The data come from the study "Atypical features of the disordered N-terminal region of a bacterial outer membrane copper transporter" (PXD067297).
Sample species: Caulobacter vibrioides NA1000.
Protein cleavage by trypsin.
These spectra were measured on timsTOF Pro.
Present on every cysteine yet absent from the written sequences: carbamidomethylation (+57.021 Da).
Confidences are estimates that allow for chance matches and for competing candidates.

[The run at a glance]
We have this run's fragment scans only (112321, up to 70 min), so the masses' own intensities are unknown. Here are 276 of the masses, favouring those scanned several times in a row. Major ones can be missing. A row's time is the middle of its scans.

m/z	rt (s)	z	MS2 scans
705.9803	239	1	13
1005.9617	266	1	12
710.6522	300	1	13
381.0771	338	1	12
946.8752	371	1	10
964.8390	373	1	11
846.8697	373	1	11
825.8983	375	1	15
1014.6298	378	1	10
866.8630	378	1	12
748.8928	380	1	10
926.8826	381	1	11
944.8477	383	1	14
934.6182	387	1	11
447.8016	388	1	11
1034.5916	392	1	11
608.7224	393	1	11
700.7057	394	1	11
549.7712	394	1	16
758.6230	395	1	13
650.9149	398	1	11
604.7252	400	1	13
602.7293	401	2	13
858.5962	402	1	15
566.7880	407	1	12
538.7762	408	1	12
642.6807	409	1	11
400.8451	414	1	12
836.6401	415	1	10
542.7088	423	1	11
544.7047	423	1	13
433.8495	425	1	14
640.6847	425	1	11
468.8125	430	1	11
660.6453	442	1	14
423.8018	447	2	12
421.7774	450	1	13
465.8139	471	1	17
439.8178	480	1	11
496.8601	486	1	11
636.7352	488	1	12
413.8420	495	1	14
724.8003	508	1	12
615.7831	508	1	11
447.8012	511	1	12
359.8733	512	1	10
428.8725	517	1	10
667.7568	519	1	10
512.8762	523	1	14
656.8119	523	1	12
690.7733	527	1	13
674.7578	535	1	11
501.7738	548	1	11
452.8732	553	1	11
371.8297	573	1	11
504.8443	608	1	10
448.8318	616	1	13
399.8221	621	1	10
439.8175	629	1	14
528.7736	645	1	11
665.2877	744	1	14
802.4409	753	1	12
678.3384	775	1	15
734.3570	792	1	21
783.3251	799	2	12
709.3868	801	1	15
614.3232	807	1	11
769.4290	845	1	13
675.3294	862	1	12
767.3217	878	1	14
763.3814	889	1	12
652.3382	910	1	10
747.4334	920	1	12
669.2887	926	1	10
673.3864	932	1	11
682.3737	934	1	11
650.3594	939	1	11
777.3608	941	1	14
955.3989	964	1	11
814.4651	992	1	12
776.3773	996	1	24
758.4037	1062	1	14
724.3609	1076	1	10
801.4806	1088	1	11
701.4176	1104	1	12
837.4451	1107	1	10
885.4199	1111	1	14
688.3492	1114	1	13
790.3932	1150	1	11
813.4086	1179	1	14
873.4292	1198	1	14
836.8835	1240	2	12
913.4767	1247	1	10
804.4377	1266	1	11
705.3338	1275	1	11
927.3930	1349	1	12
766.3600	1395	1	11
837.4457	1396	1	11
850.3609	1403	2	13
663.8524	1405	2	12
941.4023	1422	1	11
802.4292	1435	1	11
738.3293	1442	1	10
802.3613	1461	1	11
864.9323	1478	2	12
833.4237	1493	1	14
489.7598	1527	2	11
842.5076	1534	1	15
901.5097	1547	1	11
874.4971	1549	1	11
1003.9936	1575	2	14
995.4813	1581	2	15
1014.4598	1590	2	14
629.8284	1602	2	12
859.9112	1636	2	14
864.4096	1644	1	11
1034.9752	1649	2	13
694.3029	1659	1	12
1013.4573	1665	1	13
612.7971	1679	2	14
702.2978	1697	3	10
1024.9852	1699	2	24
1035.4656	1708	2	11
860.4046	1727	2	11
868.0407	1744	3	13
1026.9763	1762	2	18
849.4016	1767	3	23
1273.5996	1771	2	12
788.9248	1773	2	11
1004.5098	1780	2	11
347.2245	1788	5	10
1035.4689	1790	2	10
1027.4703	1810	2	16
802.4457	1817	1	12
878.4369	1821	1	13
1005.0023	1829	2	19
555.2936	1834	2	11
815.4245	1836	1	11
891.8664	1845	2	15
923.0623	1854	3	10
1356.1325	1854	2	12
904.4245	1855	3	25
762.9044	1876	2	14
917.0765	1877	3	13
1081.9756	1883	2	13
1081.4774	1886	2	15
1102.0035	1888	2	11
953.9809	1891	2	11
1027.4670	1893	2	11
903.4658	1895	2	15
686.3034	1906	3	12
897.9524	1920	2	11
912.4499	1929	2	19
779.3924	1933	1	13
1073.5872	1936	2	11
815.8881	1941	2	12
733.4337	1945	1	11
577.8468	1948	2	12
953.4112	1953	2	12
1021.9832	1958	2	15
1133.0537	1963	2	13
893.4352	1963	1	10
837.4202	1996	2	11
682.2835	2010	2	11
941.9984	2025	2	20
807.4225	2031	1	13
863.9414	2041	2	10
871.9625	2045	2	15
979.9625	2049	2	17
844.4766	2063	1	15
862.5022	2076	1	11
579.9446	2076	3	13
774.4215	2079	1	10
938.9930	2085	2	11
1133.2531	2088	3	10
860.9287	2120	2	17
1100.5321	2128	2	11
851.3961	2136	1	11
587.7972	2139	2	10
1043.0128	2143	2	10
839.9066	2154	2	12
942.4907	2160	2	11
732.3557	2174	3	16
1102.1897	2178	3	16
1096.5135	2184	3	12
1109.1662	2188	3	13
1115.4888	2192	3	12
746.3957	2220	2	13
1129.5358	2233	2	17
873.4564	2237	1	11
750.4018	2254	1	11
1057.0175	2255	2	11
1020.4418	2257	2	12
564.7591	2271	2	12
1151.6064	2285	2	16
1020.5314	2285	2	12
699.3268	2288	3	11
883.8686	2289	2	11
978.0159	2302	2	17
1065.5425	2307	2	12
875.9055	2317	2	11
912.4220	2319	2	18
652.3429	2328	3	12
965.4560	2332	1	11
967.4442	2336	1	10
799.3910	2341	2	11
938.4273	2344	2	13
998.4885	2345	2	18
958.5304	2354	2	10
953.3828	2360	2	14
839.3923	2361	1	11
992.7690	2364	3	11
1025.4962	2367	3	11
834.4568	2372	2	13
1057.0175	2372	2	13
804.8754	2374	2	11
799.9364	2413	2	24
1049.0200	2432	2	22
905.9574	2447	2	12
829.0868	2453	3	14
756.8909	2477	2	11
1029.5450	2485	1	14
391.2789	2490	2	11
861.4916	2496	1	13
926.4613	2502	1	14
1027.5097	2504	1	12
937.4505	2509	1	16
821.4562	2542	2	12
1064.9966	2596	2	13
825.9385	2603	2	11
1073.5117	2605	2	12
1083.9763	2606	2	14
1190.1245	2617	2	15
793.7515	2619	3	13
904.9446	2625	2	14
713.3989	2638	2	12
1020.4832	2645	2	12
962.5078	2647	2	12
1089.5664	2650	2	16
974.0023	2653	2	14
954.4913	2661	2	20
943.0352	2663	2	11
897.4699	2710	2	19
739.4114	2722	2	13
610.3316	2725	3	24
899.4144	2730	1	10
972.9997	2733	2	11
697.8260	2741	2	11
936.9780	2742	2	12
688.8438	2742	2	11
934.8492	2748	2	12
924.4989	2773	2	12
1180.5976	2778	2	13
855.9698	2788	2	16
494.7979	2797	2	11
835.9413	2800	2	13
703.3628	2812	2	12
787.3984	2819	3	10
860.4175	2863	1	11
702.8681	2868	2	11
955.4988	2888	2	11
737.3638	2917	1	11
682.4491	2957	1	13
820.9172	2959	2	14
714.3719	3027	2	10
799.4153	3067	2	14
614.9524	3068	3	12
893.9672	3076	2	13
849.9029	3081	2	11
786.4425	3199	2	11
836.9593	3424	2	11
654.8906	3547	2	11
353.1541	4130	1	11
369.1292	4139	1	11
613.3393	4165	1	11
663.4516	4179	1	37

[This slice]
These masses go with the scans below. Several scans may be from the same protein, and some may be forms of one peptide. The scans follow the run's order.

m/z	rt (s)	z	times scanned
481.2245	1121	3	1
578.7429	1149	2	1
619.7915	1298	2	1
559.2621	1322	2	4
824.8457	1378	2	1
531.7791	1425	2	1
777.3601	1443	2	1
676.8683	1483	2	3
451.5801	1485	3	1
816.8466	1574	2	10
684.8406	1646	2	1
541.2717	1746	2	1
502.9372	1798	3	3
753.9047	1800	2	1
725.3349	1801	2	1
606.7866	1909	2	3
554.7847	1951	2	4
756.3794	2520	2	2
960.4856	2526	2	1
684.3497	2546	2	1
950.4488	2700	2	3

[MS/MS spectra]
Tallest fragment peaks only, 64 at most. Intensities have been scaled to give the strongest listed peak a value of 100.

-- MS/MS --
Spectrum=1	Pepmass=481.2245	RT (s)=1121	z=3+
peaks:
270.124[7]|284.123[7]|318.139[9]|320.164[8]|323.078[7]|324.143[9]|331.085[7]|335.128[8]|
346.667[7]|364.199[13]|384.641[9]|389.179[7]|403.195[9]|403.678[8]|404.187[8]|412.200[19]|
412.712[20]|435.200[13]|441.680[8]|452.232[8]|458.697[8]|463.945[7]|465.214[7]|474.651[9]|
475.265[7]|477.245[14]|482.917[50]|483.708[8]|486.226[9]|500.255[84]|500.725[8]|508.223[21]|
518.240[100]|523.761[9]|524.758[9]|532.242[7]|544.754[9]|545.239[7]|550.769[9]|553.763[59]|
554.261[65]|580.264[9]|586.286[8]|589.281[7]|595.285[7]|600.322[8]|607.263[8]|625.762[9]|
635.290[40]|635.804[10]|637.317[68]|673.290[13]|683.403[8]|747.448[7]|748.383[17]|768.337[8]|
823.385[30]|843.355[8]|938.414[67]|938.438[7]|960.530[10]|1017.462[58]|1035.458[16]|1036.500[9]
Peptide: ATYAPDWHHSTR
Certainty: very strong, 99%
Assignments: 518.24 (y8^2), 500.26 (y4), 637.32 (y5), 938.41 (y7), 554.26 (y9^2 iso1), 553.76 (y9^2), 1017.46 (y8-H2O), 635.29 (y10^2), 823.39 (y6), 412.20 (y6^2), 1035.46 (y8), 318.14 (b3-H2O), 403.20 (y6-H2O^2), 486.23 (b5-H2O), 544.75 (y9-H2O^2), 324.14 (internal-WH), 545.24 (y9-NH3^2), 284.12 (internal-APD), 389.18 (b4-H2O)

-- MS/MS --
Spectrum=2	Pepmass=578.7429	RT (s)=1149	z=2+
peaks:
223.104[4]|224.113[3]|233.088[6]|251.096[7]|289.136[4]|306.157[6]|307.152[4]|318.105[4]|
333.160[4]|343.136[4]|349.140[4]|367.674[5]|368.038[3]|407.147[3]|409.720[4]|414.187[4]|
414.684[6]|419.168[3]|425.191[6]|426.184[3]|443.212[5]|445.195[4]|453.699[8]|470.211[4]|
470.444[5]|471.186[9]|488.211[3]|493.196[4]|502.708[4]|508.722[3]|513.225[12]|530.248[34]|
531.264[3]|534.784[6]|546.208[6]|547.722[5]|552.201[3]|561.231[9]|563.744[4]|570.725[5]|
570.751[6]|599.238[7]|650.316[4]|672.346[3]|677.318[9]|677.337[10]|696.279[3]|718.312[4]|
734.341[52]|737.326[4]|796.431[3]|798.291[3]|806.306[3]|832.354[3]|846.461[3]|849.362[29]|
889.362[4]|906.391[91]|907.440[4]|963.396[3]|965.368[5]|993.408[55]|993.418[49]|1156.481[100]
Peptide: YSGDGFSHMR
Certainty: very strong, 99%
Assignments: 1156.48 (p), 906.39 (y8), 734.34 (y6), 993.42 (y9), 530.25 (y4), 849.36 (y7), 513.23 (y4-NH3), 677.32 (y5), 453.70 (y8^2), 233.09 (b2-H2O), 425.19 (y7^2), 306.16 (y2), 367.67 (y6^2), 443.21 (y3), 289.14 (y2-NH3), 223.10 (a2), 889.36 (y8-NH3), 426.18 (y3-NH3), 488.21 (y9-H2O^2), 832.35 (y7-NH3)

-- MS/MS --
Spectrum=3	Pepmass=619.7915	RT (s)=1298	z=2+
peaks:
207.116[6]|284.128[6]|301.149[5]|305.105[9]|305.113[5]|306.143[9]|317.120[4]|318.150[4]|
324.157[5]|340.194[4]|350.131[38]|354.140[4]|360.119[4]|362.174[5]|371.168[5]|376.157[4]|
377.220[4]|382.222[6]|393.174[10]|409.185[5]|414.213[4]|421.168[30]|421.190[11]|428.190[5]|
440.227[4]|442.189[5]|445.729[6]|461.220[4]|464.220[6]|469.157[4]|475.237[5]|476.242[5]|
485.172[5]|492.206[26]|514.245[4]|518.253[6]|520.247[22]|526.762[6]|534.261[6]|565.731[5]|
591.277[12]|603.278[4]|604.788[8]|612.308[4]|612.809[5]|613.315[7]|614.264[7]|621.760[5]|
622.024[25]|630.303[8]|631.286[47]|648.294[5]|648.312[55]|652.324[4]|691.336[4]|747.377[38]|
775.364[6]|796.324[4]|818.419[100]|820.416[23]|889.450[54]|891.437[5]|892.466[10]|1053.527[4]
Peptide: DAYAAVQGNAMK
Certainty: very strong, 99%
Assignments: 818.42 (y8), 648.31 (y6), 889.45 (y9), 631.29 (y6-NH3), 350.13 (b3), 747.38 (y7), 421.17 (b4), 492.21 (b5), 520.25 (y5), 591.28 (b6), 393.17 (a4), 306.14 (internal-AYA), 518.25 (y10-NH3^2), 526.76 (y10^2), 371.17 (internal-QGNA)

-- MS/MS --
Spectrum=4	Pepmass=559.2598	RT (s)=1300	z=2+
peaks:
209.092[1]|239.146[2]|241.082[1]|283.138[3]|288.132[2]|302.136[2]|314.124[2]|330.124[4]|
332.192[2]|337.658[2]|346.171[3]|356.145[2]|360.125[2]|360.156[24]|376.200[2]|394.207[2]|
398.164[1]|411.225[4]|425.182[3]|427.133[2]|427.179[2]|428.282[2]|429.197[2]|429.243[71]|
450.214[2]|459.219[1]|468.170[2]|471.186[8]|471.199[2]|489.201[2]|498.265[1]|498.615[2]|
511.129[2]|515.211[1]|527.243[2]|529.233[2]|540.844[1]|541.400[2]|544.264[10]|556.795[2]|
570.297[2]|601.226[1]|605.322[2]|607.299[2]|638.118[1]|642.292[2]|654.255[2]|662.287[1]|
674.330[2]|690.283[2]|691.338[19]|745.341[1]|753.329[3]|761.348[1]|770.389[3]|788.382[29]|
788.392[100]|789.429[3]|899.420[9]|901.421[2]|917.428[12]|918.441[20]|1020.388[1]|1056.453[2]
Peptide: AEEPFDPGQK
Certainty: very strong, 99%
Assignments: 788.39 (y7), 429.24 (y4), 691.34 (y6), 917.43 (y8), 544.26 (y5), 899.42 (y8-H2O), 330.12 (b3), 346.17 (y6^2), 283.14 (internal-PGQ), 332.19 (y3), 427.18 (b4), 356.15 (internal-EEP), 450.21 (y8-H2O^2), 302.14 (a3), 527.24 (y5-NH3), 337.66 (y6-NH3^2), 459.22 (y8^2), 398.16 (internal-DPGQ)

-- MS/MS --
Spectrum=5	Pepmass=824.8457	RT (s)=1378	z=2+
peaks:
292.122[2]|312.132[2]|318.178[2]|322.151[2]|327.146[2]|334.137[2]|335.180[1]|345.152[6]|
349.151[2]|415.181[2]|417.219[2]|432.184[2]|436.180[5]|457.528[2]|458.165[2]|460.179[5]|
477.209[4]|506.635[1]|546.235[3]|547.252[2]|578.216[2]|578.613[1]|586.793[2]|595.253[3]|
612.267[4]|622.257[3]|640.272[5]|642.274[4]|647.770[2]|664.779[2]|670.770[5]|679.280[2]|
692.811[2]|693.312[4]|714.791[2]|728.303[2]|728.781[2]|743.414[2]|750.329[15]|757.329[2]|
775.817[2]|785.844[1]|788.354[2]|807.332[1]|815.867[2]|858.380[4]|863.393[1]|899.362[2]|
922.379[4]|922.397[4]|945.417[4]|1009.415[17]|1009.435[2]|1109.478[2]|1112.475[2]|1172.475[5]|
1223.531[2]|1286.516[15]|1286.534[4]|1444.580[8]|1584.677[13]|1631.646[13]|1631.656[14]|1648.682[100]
Peptide: GFSANYSGDGFSHM[Oxidation]R
Certainty: very strong, 99%
Assignments: 1648.68 (p), 1009.42 (y9), 1286.52 (y11), 750.33 (y6), 1444.58 (y13), 345.15 (b4-H2O), 1172.48 (y10), 640.27 (b6), 436.18 (internal-SANY), 460.18 (b5-NH3), 670.77 (y12-NH3^2), 922.38 (y8), 477.21 (b5), 858.38 (y8-CH4SO), 693.31 (y5), 945.42 (y9-CH4SO), 622.26 (b6-H2O), 546.24 (y4), 679.28 (y12^2), 728.78 (b14-H2O^2), 899.36 (b9), 349.15 (internal-ANY), 322.15 (y2)

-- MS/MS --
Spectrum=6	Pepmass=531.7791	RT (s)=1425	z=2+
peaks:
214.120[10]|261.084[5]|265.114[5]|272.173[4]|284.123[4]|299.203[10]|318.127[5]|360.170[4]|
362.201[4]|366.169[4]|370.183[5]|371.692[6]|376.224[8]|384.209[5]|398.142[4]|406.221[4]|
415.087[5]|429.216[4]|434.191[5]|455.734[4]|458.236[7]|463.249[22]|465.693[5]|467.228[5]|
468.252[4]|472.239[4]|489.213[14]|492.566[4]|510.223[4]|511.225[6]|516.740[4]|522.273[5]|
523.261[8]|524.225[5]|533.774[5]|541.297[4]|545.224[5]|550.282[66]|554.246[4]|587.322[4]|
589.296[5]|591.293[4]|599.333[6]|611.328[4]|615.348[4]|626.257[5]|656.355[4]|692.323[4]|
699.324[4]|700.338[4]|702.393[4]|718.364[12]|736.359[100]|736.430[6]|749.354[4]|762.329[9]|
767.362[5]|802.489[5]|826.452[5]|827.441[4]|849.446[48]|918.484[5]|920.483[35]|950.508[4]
Peptide: AAAIWSSQTK
Certainty: very strong, 99%
Assignments: 736.36 (y6), 550.28 (y5), 849.45 (y7), 920.48 (y8), 463.25 (y4), 718.36 (y6-H2O), 214.12 (b3), 523.26 (p-NH3^2), 376.22 (y3), 458.24 (internal-AIWS), 360.17 (y6-NH3^2)

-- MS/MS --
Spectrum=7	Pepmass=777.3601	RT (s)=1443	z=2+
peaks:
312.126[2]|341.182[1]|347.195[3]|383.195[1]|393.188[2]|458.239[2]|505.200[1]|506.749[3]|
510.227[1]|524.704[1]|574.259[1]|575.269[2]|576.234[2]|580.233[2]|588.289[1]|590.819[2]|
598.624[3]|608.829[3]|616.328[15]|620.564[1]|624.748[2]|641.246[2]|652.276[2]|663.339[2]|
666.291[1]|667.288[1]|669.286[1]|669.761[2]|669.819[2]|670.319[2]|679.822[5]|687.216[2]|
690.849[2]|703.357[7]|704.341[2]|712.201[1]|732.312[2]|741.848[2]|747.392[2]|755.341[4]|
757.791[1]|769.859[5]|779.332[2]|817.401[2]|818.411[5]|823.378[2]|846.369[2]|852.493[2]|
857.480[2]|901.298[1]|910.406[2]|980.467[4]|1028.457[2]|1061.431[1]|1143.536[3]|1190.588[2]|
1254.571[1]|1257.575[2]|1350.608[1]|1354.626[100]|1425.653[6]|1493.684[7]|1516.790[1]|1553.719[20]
Peptide: AGAPGGYYNSPSLDGK
Certainty: very strong, 99%
Assignments: 1354.63 (y13), 1553.72 (p), 616.33 (y6), 703.36 (y7), 1425.65 (y14), 980.47 (y9), 1143.54 (y10), 1257.58 (y12), 741.85 (y15^2), 393.19 (b6-H2O), 652.28 (internal-PGGYYN), 817.40 (y8), 704.34 (y14-H2O^2), 574.26 (b7), 1350.61 (b14)

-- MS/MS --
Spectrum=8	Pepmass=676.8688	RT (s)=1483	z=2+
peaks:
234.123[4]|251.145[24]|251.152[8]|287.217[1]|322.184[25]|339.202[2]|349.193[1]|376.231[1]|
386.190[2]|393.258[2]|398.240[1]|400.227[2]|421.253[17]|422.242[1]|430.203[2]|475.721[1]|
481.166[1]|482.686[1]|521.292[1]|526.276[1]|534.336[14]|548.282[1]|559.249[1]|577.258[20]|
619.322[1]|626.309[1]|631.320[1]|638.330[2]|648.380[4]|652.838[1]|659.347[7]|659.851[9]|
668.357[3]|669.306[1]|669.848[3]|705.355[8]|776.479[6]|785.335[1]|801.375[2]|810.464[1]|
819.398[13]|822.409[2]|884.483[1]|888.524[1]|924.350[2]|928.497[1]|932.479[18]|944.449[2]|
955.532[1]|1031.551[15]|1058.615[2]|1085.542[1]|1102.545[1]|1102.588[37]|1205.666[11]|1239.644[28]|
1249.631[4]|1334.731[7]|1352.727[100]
Peptide: LHAVINKPGQFE
Certainty: very strong, 99%
Assignments: 1352.73 (p), 1102.59 (y10), 1239.64 (y11), 322.18 (b3), 577.26 (y5), 932.48 (y8), 421.25 (b4), 1031.55 (y9), 534.34 (b5), 819.40 (y7), 1205.67 (b11), 251.15 (b2), 705.36 (y6), 776.48 (b7), 648.38 (b6), 668.36 (p-NH3^2), 393.26 (a4), 801.38 (y7-H2O), 1058.62 (b10), 559.25 (y5-H2O), 1085.54 (y10-NH3), 521.29 (b10-NH3^2), 398.24 (internal-AVIN)

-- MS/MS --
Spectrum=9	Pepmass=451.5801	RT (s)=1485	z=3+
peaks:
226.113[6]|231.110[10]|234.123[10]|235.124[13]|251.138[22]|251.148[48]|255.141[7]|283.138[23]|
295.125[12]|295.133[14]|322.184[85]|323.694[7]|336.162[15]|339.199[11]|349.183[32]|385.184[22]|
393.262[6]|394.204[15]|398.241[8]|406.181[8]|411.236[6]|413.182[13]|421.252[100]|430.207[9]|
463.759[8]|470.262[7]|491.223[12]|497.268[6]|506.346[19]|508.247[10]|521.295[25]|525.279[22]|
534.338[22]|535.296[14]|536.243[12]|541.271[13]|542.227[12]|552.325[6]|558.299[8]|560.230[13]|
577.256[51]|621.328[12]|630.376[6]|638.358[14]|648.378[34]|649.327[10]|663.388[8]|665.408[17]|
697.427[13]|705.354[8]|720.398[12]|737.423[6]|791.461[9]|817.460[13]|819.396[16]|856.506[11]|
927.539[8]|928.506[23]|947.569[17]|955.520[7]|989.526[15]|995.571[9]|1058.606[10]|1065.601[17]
The same neutral mass as scan 8, at another charge and at about the same time. The peaks in common include scan 8's b3, b4, b5, b6, b10, y5, y6 and y7.
Peptide: LHAVINKPGQFE
Certainty: very strong, 99%
Assignments: 421.25 (b4), 322.18 (b3), 577.26 (y5), 251.15 (b2), 648.38 (b6), 521.30 (b10-NH3^2), 283.14 (internal-PGQ), 534.34 (b5), 506.35 (a5), 819.40 (y7), 560.23 (y5-NH3), 295.13 (y2), 856.51 (b8-NH3), 1058.61 (b10), 430.21 (internal-PGQF), 398.24 (internal-AVIN), 705.35 (y6), 630.38 (b6-H2O), 411.24 (internal-KPGQ)

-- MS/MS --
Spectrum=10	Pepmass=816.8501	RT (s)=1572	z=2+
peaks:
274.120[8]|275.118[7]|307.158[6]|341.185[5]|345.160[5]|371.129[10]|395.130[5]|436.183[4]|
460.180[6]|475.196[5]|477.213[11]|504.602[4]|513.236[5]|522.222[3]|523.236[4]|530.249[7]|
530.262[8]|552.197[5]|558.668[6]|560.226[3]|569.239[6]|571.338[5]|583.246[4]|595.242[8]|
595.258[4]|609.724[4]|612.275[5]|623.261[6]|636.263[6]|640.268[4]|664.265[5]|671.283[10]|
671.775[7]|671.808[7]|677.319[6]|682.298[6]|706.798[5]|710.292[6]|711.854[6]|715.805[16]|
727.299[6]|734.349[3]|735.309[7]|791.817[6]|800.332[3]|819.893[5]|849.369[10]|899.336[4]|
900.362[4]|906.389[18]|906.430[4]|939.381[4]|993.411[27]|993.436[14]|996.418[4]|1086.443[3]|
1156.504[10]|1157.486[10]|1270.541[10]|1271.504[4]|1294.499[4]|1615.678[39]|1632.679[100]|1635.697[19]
Relative to scan 5, this peptide measures about 15.99 Da lighter. The peaks in common include that scan's b5 and b6. Moved by the same mass: scan 5's y4 to 530.25, y5 to 677.32, y6 to 734.35, y8 to 906.39, y9 to 993.41.
Peptide: GFSANYSGDGFSHMR
Certainty: very strong, 99%
Assignments: 1632.68 (p), 993.41 (y9), 906.39 (y8), 477.21 (b5), 671.28 (y12^2), 1156.50 (y10), 1270.54 (y11), 849.37 (y7), 274.12 (b3-H2O), 530.25 (y4), 727.30 (b7), 460.18 (b5-NH3), 677.32 (y5), 710.29 (b7-NH3), 345.16 (b4-H2O), 612.28 (a6), 664.27 (b13^2), 436.18 (internal-SANY), 899.34 (b9), 640.27 (b6), 734.35 (y6)

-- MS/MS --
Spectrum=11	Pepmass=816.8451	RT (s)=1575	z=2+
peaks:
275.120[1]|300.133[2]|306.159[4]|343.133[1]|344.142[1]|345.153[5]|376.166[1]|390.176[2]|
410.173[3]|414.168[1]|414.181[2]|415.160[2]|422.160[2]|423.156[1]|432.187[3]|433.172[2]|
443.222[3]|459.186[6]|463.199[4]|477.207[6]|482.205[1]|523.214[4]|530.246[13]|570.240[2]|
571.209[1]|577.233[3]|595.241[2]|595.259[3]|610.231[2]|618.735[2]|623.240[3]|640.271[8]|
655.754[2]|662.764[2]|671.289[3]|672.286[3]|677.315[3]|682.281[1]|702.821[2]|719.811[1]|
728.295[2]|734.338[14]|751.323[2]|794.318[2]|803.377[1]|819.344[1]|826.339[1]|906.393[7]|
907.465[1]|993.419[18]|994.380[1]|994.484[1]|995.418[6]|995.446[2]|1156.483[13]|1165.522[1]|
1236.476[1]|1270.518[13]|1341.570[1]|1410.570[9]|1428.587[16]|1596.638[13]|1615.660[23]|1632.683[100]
Same precursor as scan 10 and at about the same time. Recurring here: scan 10's y4, y5, y6, y8, y9, y10, y11 and y12^2.
Peptide: GFSANYSGDGFSHMR
Certainty: very strong, 99%
Assignments: 1632.68 (p), 993.42 (y9), 1428.59 (y13), 734.34 (y6), 1270.52 (y11), 1156.48 (y10), 530.25 (y4), 1410.57 (y13-H2O), 640.27 (b6), 906.39 (y8), 477.21 (b5), 345.15 (b4-H2O), 306.16 (y2), 677.32 (y5), 443.22 (y3), 671.29 (y12^2), 623.24 (b6-NH3), 570.24 (y10-NH3^2), 662.76 (y12-NH3^2), 655.75 (b13-NH3^2), 1341.57 (y12)

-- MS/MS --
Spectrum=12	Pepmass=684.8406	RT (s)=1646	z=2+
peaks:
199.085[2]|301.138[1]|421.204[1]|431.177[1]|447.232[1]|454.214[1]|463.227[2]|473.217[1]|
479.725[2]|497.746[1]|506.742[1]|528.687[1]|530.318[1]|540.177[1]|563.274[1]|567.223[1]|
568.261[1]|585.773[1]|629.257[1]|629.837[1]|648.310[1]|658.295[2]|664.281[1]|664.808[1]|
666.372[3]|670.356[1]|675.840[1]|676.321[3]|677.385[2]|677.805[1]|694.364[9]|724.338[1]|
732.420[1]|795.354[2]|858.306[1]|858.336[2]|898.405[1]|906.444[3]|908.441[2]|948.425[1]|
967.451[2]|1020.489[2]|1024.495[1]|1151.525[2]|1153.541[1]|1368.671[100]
Peptide: RFNIYPDNMAK
Certainty: weak, 60%
Assignments: 1368.67 (p), 694.36 (b5), 676.32 (p-NH3^2), 666.37 (a5), 906.44 (b7), 1151.53 (b9), 463.23 (y4), 1020.49 (b8)

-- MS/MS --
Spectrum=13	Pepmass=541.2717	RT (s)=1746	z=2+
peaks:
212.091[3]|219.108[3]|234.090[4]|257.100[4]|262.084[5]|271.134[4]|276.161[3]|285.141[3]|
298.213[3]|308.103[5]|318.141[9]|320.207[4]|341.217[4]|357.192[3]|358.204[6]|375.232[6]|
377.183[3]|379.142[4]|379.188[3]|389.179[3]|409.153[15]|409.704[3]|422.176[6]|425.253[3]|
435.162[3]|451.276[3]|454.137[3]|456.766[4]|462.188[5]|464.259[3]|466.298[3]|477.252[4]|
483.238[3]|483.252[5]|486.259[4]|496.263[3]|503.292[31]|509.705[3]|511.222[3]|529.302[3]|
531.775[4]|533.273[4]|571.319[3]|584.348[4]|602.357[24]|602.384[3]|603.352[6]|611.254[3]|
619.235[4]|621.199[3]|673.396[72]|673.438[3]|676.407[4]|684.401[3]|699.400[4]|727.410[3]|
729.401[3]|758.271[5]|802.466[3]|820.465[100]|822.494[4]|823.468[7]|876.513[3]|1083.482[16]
Peptide: TCFAVQLSR
Certainty: very strong, 99%
Assignments: 820.47 (y7), 673.40 (y6), 503.29 (y4), 602.36 (y5), 409.15 (b3), 358.20 (y3-NH3), 375.23 (y3), 262.08 (b2), 308.10 (internal-CF), 234.09 (a2), 341.22 (internal-VQL), 379.14 (internal-CFA), 584.35 (y5-H2O)

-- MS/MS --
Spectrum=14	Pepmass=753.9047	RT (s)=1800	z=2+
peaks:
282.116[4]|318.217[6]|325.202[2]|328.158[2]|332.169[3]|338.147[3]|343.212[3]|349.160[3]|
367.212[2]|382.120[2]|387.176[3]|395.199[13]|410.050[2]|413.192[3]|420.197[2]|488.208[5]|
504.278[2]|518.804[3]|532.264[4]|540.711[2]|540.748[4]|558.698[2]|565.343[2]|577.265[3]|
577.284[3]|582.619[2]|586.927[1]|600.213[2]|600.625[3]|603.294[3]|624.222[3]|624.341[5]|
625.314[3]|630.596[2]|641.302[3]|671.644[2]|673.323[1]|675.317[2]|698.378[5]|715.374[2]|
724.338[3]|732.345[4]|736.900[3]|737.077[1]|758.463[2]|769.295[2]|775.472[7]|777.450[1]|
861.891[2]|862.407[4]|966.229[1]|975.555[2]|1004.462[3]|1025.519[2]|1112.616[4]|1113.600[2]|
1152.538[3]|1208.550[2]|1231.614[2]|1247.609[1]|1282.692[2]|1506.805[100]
Peptide: SHGIHAEPITFGLK
Certainty: very strong, 99%
Assignments: 1506.81 (p), 395.20 (b4), 775.47 (y7), 732.35 (b7), 282.12 (b3), 532.26 (b5), 1112.62 (y10), 603.29 (b6), 367.21 (a4), 565.34 (y5), 1025.52 (b10-H2O), 975.56 (y9), 1282.69 (y12), 1247.61 (b12)

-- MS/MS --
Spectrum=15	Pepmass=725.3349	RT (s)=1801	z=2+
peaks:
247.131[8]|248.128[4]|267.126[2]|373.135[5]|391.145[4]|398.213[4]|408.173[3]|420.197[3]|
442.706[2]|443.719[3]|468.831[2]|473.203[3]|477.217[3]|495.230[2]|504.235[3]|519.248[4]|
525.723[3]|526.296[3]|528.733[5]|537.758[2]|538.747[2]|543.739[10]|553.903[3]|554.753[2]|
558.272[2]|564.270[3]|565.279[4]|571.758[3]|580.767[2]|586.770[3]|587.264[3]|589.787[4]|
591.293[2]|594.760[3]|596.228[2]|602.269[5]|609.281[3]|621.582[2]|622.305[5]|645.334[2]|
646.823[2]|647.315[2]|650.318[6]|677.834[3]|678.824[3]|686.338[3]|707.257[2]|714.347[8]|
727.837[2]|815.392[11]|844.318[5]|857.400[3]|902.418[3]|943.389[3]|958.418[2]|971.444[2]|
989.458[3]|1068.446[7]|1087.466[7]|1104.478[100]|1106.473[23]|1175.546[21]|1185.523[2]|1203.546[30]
Peptide: FLHQGMTSSDVLD
Certainty: very strong, 99%
Assignments: 1104.48 (b10), 1203.55 (b11), 1175.55 (a11), 815.39 (b7), 543.74 (b10-H2O^2), 714.35 (b6), 247.13 (y2), 1087.47 (b10-NH3), 650.32 (b12-NH3^2), 602.27 (b11^2), 391.15 (internal-TSSD), 565.28 (b5-H2O), 398.21 (b3), 989.46 (b9), 902.42 (b8), 495.23 (b9^2), 1185.52 (b11-H2O), 971.44 (b9-H2O), 442.71 (b8-H2O^2)

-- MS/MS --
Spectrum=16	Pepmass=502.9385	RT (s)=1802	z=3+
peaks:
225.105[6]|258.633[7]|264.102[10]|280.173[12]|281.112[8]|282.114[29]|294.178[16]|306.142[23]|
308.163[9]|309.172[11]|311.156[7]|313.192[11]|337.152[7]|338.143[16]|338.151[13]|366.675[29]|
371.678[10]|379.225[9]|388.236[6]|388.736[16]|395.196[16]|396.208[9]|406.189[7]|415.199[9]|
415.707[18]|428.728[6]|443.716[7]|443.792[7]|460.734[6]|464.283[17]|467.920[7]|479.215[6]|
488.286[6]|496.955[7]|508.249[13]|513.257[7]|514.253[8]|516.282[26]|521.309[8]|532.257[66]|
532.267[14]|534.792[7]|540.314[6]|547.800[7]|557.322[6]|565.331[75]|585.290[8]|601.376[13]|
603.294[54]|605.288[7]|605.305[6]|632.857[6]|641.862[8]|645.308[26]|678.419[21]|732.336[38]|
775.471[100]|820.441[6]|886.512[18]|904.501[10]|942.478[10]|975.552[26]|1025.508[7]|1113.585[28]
The same neutral mass as scan 14, at another charge and at about the same time. Shared peaks include scan 14's b3, b4, b5, b6, b7, y5, y7 and y9.
Peptide: SHGIHAEPITFGLK
Certainty: very strong, 99%
Assignments: 775.47 (y7), 565.33 (y5), 603.29 (b6), 732.34 (b7), 366.68 (b7^2), 282.11 (b3), 516.28 (internal-PITFG), 975.55 (y9), 306.14 (internal-TFG), 678.42 (y6), 886.51 (y8-H2O), 464.28 (y4), 395.20 (b4), 338.14 (internal-HAE), 532.27 (b5), 264.10 (b3-H2O), 904.50 (y8), 942.48 (b9), 379.23 (y7-H2O^2), 415.20 (b8^2), 641.86 (y12^2), 514.25 (b5-H2O), 585.29 (b6-H2O), 1025.51 (b10-H2O), 547.80 (y10-H2O^2), 406.19 (b8-H2O^2), 513.26 (b10-H2O^2), 388.24 (y7^2), 632.86 (y12-H2O^2), 488.29 (y9^2)

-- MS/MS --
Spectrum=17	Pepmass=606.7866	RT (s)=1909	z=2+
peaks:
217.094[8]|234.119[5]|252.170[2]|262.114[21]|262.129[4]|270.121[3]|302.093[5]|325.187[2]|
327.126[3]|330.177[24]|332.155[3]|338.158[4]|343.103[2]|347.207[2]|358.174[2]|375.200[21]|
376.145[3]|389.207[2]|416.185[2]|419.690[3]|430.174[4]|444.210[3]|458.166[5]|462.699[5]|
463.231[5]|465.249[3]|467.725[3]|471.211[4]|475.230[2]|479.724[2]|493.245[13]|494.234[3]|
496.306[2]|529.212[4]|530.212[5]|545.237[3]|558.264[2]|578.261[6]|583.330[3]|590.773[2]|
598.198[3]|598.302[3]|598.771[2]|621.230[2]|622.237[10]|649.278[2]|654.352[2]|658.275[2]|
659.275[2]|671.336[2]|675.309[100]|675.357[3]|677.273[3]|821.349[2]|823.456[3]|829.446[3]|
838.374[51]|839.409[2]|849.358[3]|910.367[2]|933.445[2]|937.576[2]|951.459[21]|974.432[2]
Peptide: FNIYPDNMAK
Certainty: very strong, 99%
Assignments: 675.31 (y6), 838.37 (y7), 262.11 (b2), 375.20 (b3), 951.46 (y8), 578.26 (y5), 234.12 (a2), 458.17 (internal-PDNM), 463.23 (y4), 338.16 (y6^2), 327.13 (internal-PDN), 419.69 (y7^2), 821.35 (y7-NH3), 358.17 (b3-NH3), 347.21 (a3), 933.45 (y8-H2O)

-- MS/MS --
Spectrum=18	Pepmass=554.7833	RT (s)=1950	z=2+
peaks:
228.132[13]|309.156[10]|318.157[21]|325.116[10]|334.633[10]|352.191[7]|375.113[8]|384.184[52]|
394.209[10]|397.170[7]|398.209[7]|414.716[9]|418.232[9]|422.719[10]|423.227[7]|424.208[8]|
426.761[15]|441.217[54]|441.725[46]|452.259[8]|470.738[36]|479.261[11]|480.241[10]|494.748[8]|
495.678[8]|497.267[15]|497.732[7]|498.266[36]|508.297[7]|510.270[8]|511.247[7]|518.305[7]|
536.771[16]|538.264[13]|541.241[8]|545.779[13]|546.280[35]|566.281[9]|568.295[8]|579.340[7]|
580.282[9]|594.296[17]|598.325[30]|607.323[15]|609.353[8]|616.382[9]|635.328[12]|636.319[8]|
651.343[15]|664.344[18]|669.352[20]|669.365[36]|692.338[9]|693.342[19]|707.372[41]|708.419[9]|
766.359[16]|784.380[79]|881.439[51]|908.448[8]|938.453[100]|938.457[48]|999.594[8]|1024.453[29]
Peptide: GIGPDATIHLD
Certainty: very strong, 99%
Assignments: 784.38 (y7), 441.22 (y8^2), 384.18 (y3), 881.44 (y8), 938.46 (y9), 707.37 (b8-H2O), 598.33 (y5), 669.35 (y6), 766.36 (y7-H2O), 651.34 (y6-H2O), 497.27 (y4), 228.13 (b3), 545.78 (p-H2O^2), 479.26 (y4-H2O), 422.72 (b9-H2O^2), 511.25 (b6)

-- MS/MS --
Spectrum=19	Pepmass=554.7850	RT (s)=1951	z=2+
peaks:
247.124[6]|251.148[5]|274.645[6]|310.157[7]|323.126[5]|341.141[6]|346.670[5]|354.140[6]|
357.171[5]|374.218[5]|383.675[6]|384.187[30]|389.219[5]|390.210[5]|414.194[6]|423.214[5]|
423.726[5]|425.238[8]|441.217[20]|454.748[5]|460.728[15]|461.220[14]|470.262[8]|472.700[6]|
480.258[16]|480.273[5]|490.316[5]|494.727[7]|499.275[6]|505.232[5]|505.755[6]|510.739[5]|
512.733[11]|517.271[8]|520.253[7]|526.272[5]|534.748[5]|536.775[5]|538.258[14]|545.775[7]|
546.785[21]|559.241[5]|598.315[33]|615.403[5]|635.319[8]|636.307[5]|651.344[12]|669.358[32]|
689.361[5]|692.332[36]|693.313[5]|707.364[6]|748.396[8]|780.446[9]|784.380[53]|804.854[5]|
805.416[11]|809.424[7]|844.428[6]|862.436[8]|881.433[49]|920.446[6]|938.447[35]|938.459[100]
Same precursor as scan 18 and at about the same time. The peaks in common include scan 18's y3, y5, y6, y7, y8, y8^2 and y9.
Peptide: GIGPDATIHLD
Certainty: very strong, 99%
Assignments: 938.46 (y9), 784.38 (y7), 881.43 (y8), 598.32 (y5), 669.36 (y6), 384.19 (y3), 441.22 (y8^2), 460.73 (y9-H2O^2), 651.34 (y6-H2O), 517.27 (y10-H2O^2), 862.44 (b9), 545.78 (p-H2O^2), 341.14 (internal-GPDA), 920.45 (y9-H2O), 247.12 (y2), 707.36 (b8-H2O), 844.43 (b9-H2O), 526.27 (y10^2), 251.15 (internal-IH)

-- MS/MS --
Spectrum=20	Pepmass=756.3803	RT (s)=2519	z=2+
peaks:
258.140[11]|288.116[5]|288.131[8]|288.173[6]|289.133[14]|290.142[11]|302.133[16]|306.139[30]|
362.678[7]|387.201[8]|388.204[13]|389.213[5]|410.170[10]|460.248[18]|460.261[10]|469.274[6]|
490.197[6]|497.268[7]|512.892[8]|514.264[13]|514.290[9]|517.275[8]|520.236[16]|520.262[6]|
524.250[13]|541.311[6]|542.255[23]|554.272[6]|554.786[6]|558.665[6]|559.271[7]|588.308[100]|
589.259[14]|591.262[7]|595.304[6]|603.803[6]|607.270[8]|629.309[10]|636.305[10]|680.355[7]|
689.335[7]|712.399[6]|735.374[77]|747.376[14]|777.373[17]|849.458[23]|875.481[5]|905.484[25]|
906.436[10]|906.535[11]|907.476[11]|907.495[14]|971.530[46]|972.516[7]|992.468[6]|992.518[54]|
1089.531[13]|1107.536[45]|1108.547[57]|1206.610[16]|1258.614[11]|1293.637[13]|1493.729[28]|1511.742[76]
Peptide: FASVDSGLFGAAVDR
Certainty: very strong, 99%
Assignments: 588.31 (y6), 735.37 (y7), 1511.74 (p), 1108.55 (y11 iso1), 992.52 (y10), 1107.54 (y11), 306.14 (b3), 905.48 (y9), 460.25 (y4), 777.37 (b8), 302.13 (internal-SVD), 520.24 (b5), 1206.61 (y12), 589.26 (b6-H2O), 747.38 (p-H2O^2), 1089.53 (y11-H2O), 514.26 (y5-NH3), 1293.64 (y13), 290.14 (y2), 906.44 (b9-H2O), 607.27 (b6), 387.20 (b4-H2O), 288.13 (b3-H2O), 554.27 (y11^2), 603.80 (y12^2), 389.21 (y3)

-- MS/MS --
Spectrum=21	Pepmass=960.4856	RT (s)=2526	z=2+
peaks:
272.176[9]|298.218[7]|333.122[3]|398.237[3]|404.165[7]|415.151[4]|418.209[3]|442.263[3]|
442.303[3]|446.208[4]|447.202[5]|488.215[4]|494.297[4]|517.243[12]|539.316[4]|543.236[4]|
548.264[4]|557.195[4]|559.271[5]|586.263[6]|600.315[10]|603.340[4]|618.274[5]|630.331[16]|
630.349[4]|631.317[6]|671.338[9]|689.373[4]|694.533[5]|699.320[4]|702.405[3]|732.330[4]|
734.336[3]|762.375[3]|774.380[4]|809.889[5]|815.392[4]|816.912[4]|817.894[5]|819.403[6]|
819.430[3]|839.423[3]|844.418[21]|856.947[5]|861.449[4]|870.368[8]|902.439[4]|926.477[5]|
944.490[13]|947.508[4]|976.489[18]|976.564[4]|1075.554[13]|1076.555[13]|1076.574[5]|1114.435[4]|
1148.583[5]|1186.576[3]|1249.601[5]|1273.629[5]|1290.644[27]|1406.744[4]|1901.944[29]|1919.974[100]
Peptide: IATCAISGAVGTFANVDPR
Certainty: very strong, 99%
Assignments: 1919.97 (p), 1290.64 (y13), 976.49 (y9), 630.33 (b6), 1076.56 (y10 iso1), 944.49 (b10), 1075.55 (y10), 517.24 (b5), 600.32 (y5), 272.18 (y2), 671.34 (y6), 817.89 (y16^2), 1273.63 (y13-NH3), 926.48 (b10-H2O), 774.38 (b8), 446.21 (b4), 902.44 (y8-NH3), 418.21 (a4), 333.12 (internal-ATC), 1186.58 (y12-NH3)

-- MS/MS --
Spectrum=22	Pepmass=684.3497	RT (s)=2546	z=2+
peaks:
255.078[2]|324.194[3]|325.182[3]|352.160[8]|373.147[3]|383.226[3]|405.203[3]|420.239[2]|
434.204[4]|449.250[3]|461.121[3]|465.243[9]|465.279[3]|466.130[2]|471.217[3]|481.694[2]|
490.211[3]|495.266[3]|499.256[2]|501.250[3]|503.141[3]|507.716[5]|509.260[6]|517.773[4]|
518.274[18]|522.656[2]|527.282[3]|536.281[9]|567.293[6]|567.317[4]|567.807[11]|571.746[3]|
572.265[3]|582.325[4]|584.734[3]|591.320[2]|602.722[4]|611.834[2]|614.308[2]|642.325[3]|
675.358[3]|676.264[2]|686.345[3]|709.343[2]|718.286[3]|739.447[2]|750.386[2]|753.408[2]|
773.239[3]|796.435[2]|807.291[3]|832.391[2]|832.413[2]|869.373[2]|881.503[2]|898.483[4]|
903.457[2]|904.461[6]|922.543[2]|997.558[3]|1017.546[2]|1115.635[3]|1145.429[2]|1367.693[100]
Peptide: HDVIAFLTHVSE
Certainty: very strong, 99%
Assignments: 1367.69 (p), 518.27 (b5-H2O), 536.28 (b5), 465.24 (b4), 352.16 (b3), 517.77 (b9^2), 449.25 (b8^2), 572.27 (y5), 471.22 (y4), 903.46 (y8), 796.44 (b7), 832.41 (y7)

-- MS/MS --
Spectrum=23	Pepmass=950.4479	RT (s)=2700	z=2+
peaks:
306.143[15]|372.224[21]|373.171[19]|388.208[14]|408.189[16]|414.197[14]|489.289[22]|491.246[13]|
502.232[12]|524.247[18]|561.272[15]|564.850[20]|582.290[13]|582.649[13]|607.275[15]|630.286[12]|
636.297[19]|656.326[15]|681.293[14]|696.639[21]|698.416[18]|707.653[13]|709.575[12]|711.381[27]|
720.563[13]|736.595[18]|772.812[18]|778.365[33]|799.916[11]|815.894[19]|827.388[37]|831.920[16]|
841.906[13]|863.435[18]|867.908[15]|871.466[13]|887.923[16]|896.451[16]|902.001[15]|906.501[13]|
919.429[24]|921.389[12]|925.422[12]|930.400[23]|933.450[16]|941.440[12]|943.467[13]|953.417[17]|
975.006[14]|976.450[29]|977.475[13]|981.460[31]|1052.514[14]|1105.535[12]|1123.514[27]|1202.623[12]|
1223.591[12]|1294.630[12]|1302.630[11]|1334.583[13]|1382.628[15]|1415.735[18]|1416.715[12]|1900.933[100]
Against scan 20, the neutral mass is about 388.14 Da heavier. Recurring here: scan 20's b3 and b6. Shifted by that mass: scan 20's y6 to 976.45 (y9 here), y7 to 1123.51 (y10 here).
Peptide: FASVDSGLFGAAVDRCVE
Certainty: strong, 85%
Assignments: 827.39 (b16^2), 981.46 (b10), 976.45 (y9), 1123.51 (y10), 919.43 (y8), 373.17 (internal-ASVD), 607.28 (b6), 306.14 (b3), 867.91 (b17-H2O^2), 1052.51 (b11), 502.23 (b5-H2O), 941.44 (p-H2O^2), 1105.54 (b12-H2O)

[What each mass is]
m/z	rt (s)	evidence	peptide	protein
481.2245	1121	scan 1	ATYAPDWHHSTR	qoxA
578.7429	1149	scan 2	YSGDGFSHMR	qoxA
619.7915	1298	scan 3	DAYAAVQGNAMK	Adenylosuccinate lyase (A0A0H3CCG5)
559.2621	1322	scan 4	AEEPFDPGQK	Adenylosuccinate lyase (A0A0H3CCG5)
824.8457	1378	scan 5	GFSANYSGDGFSHM[Oxidation]R	qoxA
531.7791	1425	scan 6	AAAIWSSQTK	Adenylosuccinate lyase (A0A0H3CCG5)
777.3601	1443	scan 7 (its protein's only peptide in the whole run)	AGAPGGYYNSPSLDGK	Conserved hypothetical cytosolic protein (A0A0H3C6K4) (rests on one peptide)
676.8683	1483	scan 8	LHAVINKPGQFE	qoxA
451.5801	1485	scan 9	LHAVINKPGQFE	qoxA
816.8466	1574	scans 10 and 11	GFSANYSGDGFSHMR	qoxA
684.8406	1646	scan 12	RFNIYPDNMAK (uncertain)	Adenylosuccinate lyase (A0A0H3CCG5), if the peptide is right
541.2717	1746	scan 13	TCFAVQLSR	Adenylosuccinate lyase (A0A0H3CCG5)
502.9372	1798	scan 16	SHGIHAEPITFGLK	Adenylosuccinate lyase (A0A0H3CCG5)
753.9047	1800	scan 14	SHGIHAEPITFGLK	Adenylosuccinate lyase (A0A0H3CCG5)
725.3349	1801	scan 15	FLHQGMTSSDVLD	Adenylosuccinate lyase (A0A0H3CCG5)
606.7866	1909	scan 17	FNIYPDNMAK	Adenylosuccinate lyase (A0A0H3CCG5)
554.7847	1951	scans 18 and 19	GIGPDATIHLD	Adenylosuccinate lyase (A0A0H3CCG5)
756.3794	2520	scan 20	FASVDSGLFGAAVDR	qoxA
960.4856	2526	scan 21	IATCAISGAVGTFANVDPR	Adenylosuccinate lyase (A0A0H3CCG5)
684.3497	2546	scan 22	HDVIAFLTHVSE	Adenylosuccinate lyase (A0A0H3CCG5)
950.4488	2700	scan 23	FASVDSGLFGAAVDRCVE	qoxA

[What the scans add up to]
- Scans 1, 2, 5, 8, 9, 10, 11, 20 and 23: 6 peptides of Ubiquinol oxidase subunit 2 (qoxA, A0A0H3C994). These scans cover residues 80-91, 205-231 and 276-293 of its 353 residues.
- Scans 3, 4, 6, 13, 14, 15, 16, 17, 18, 19, 21 and 22: 10 peptides of Adenylosuccinate lyase (CCNA_02572, A0A0H3CCG5). These scans cover residues 10-19, 71-82, 90-111, 143-156, 178-196, 254-263, 314-324, 337-346 and 373-384 of its 436 residues. Scan 12 may belong here too.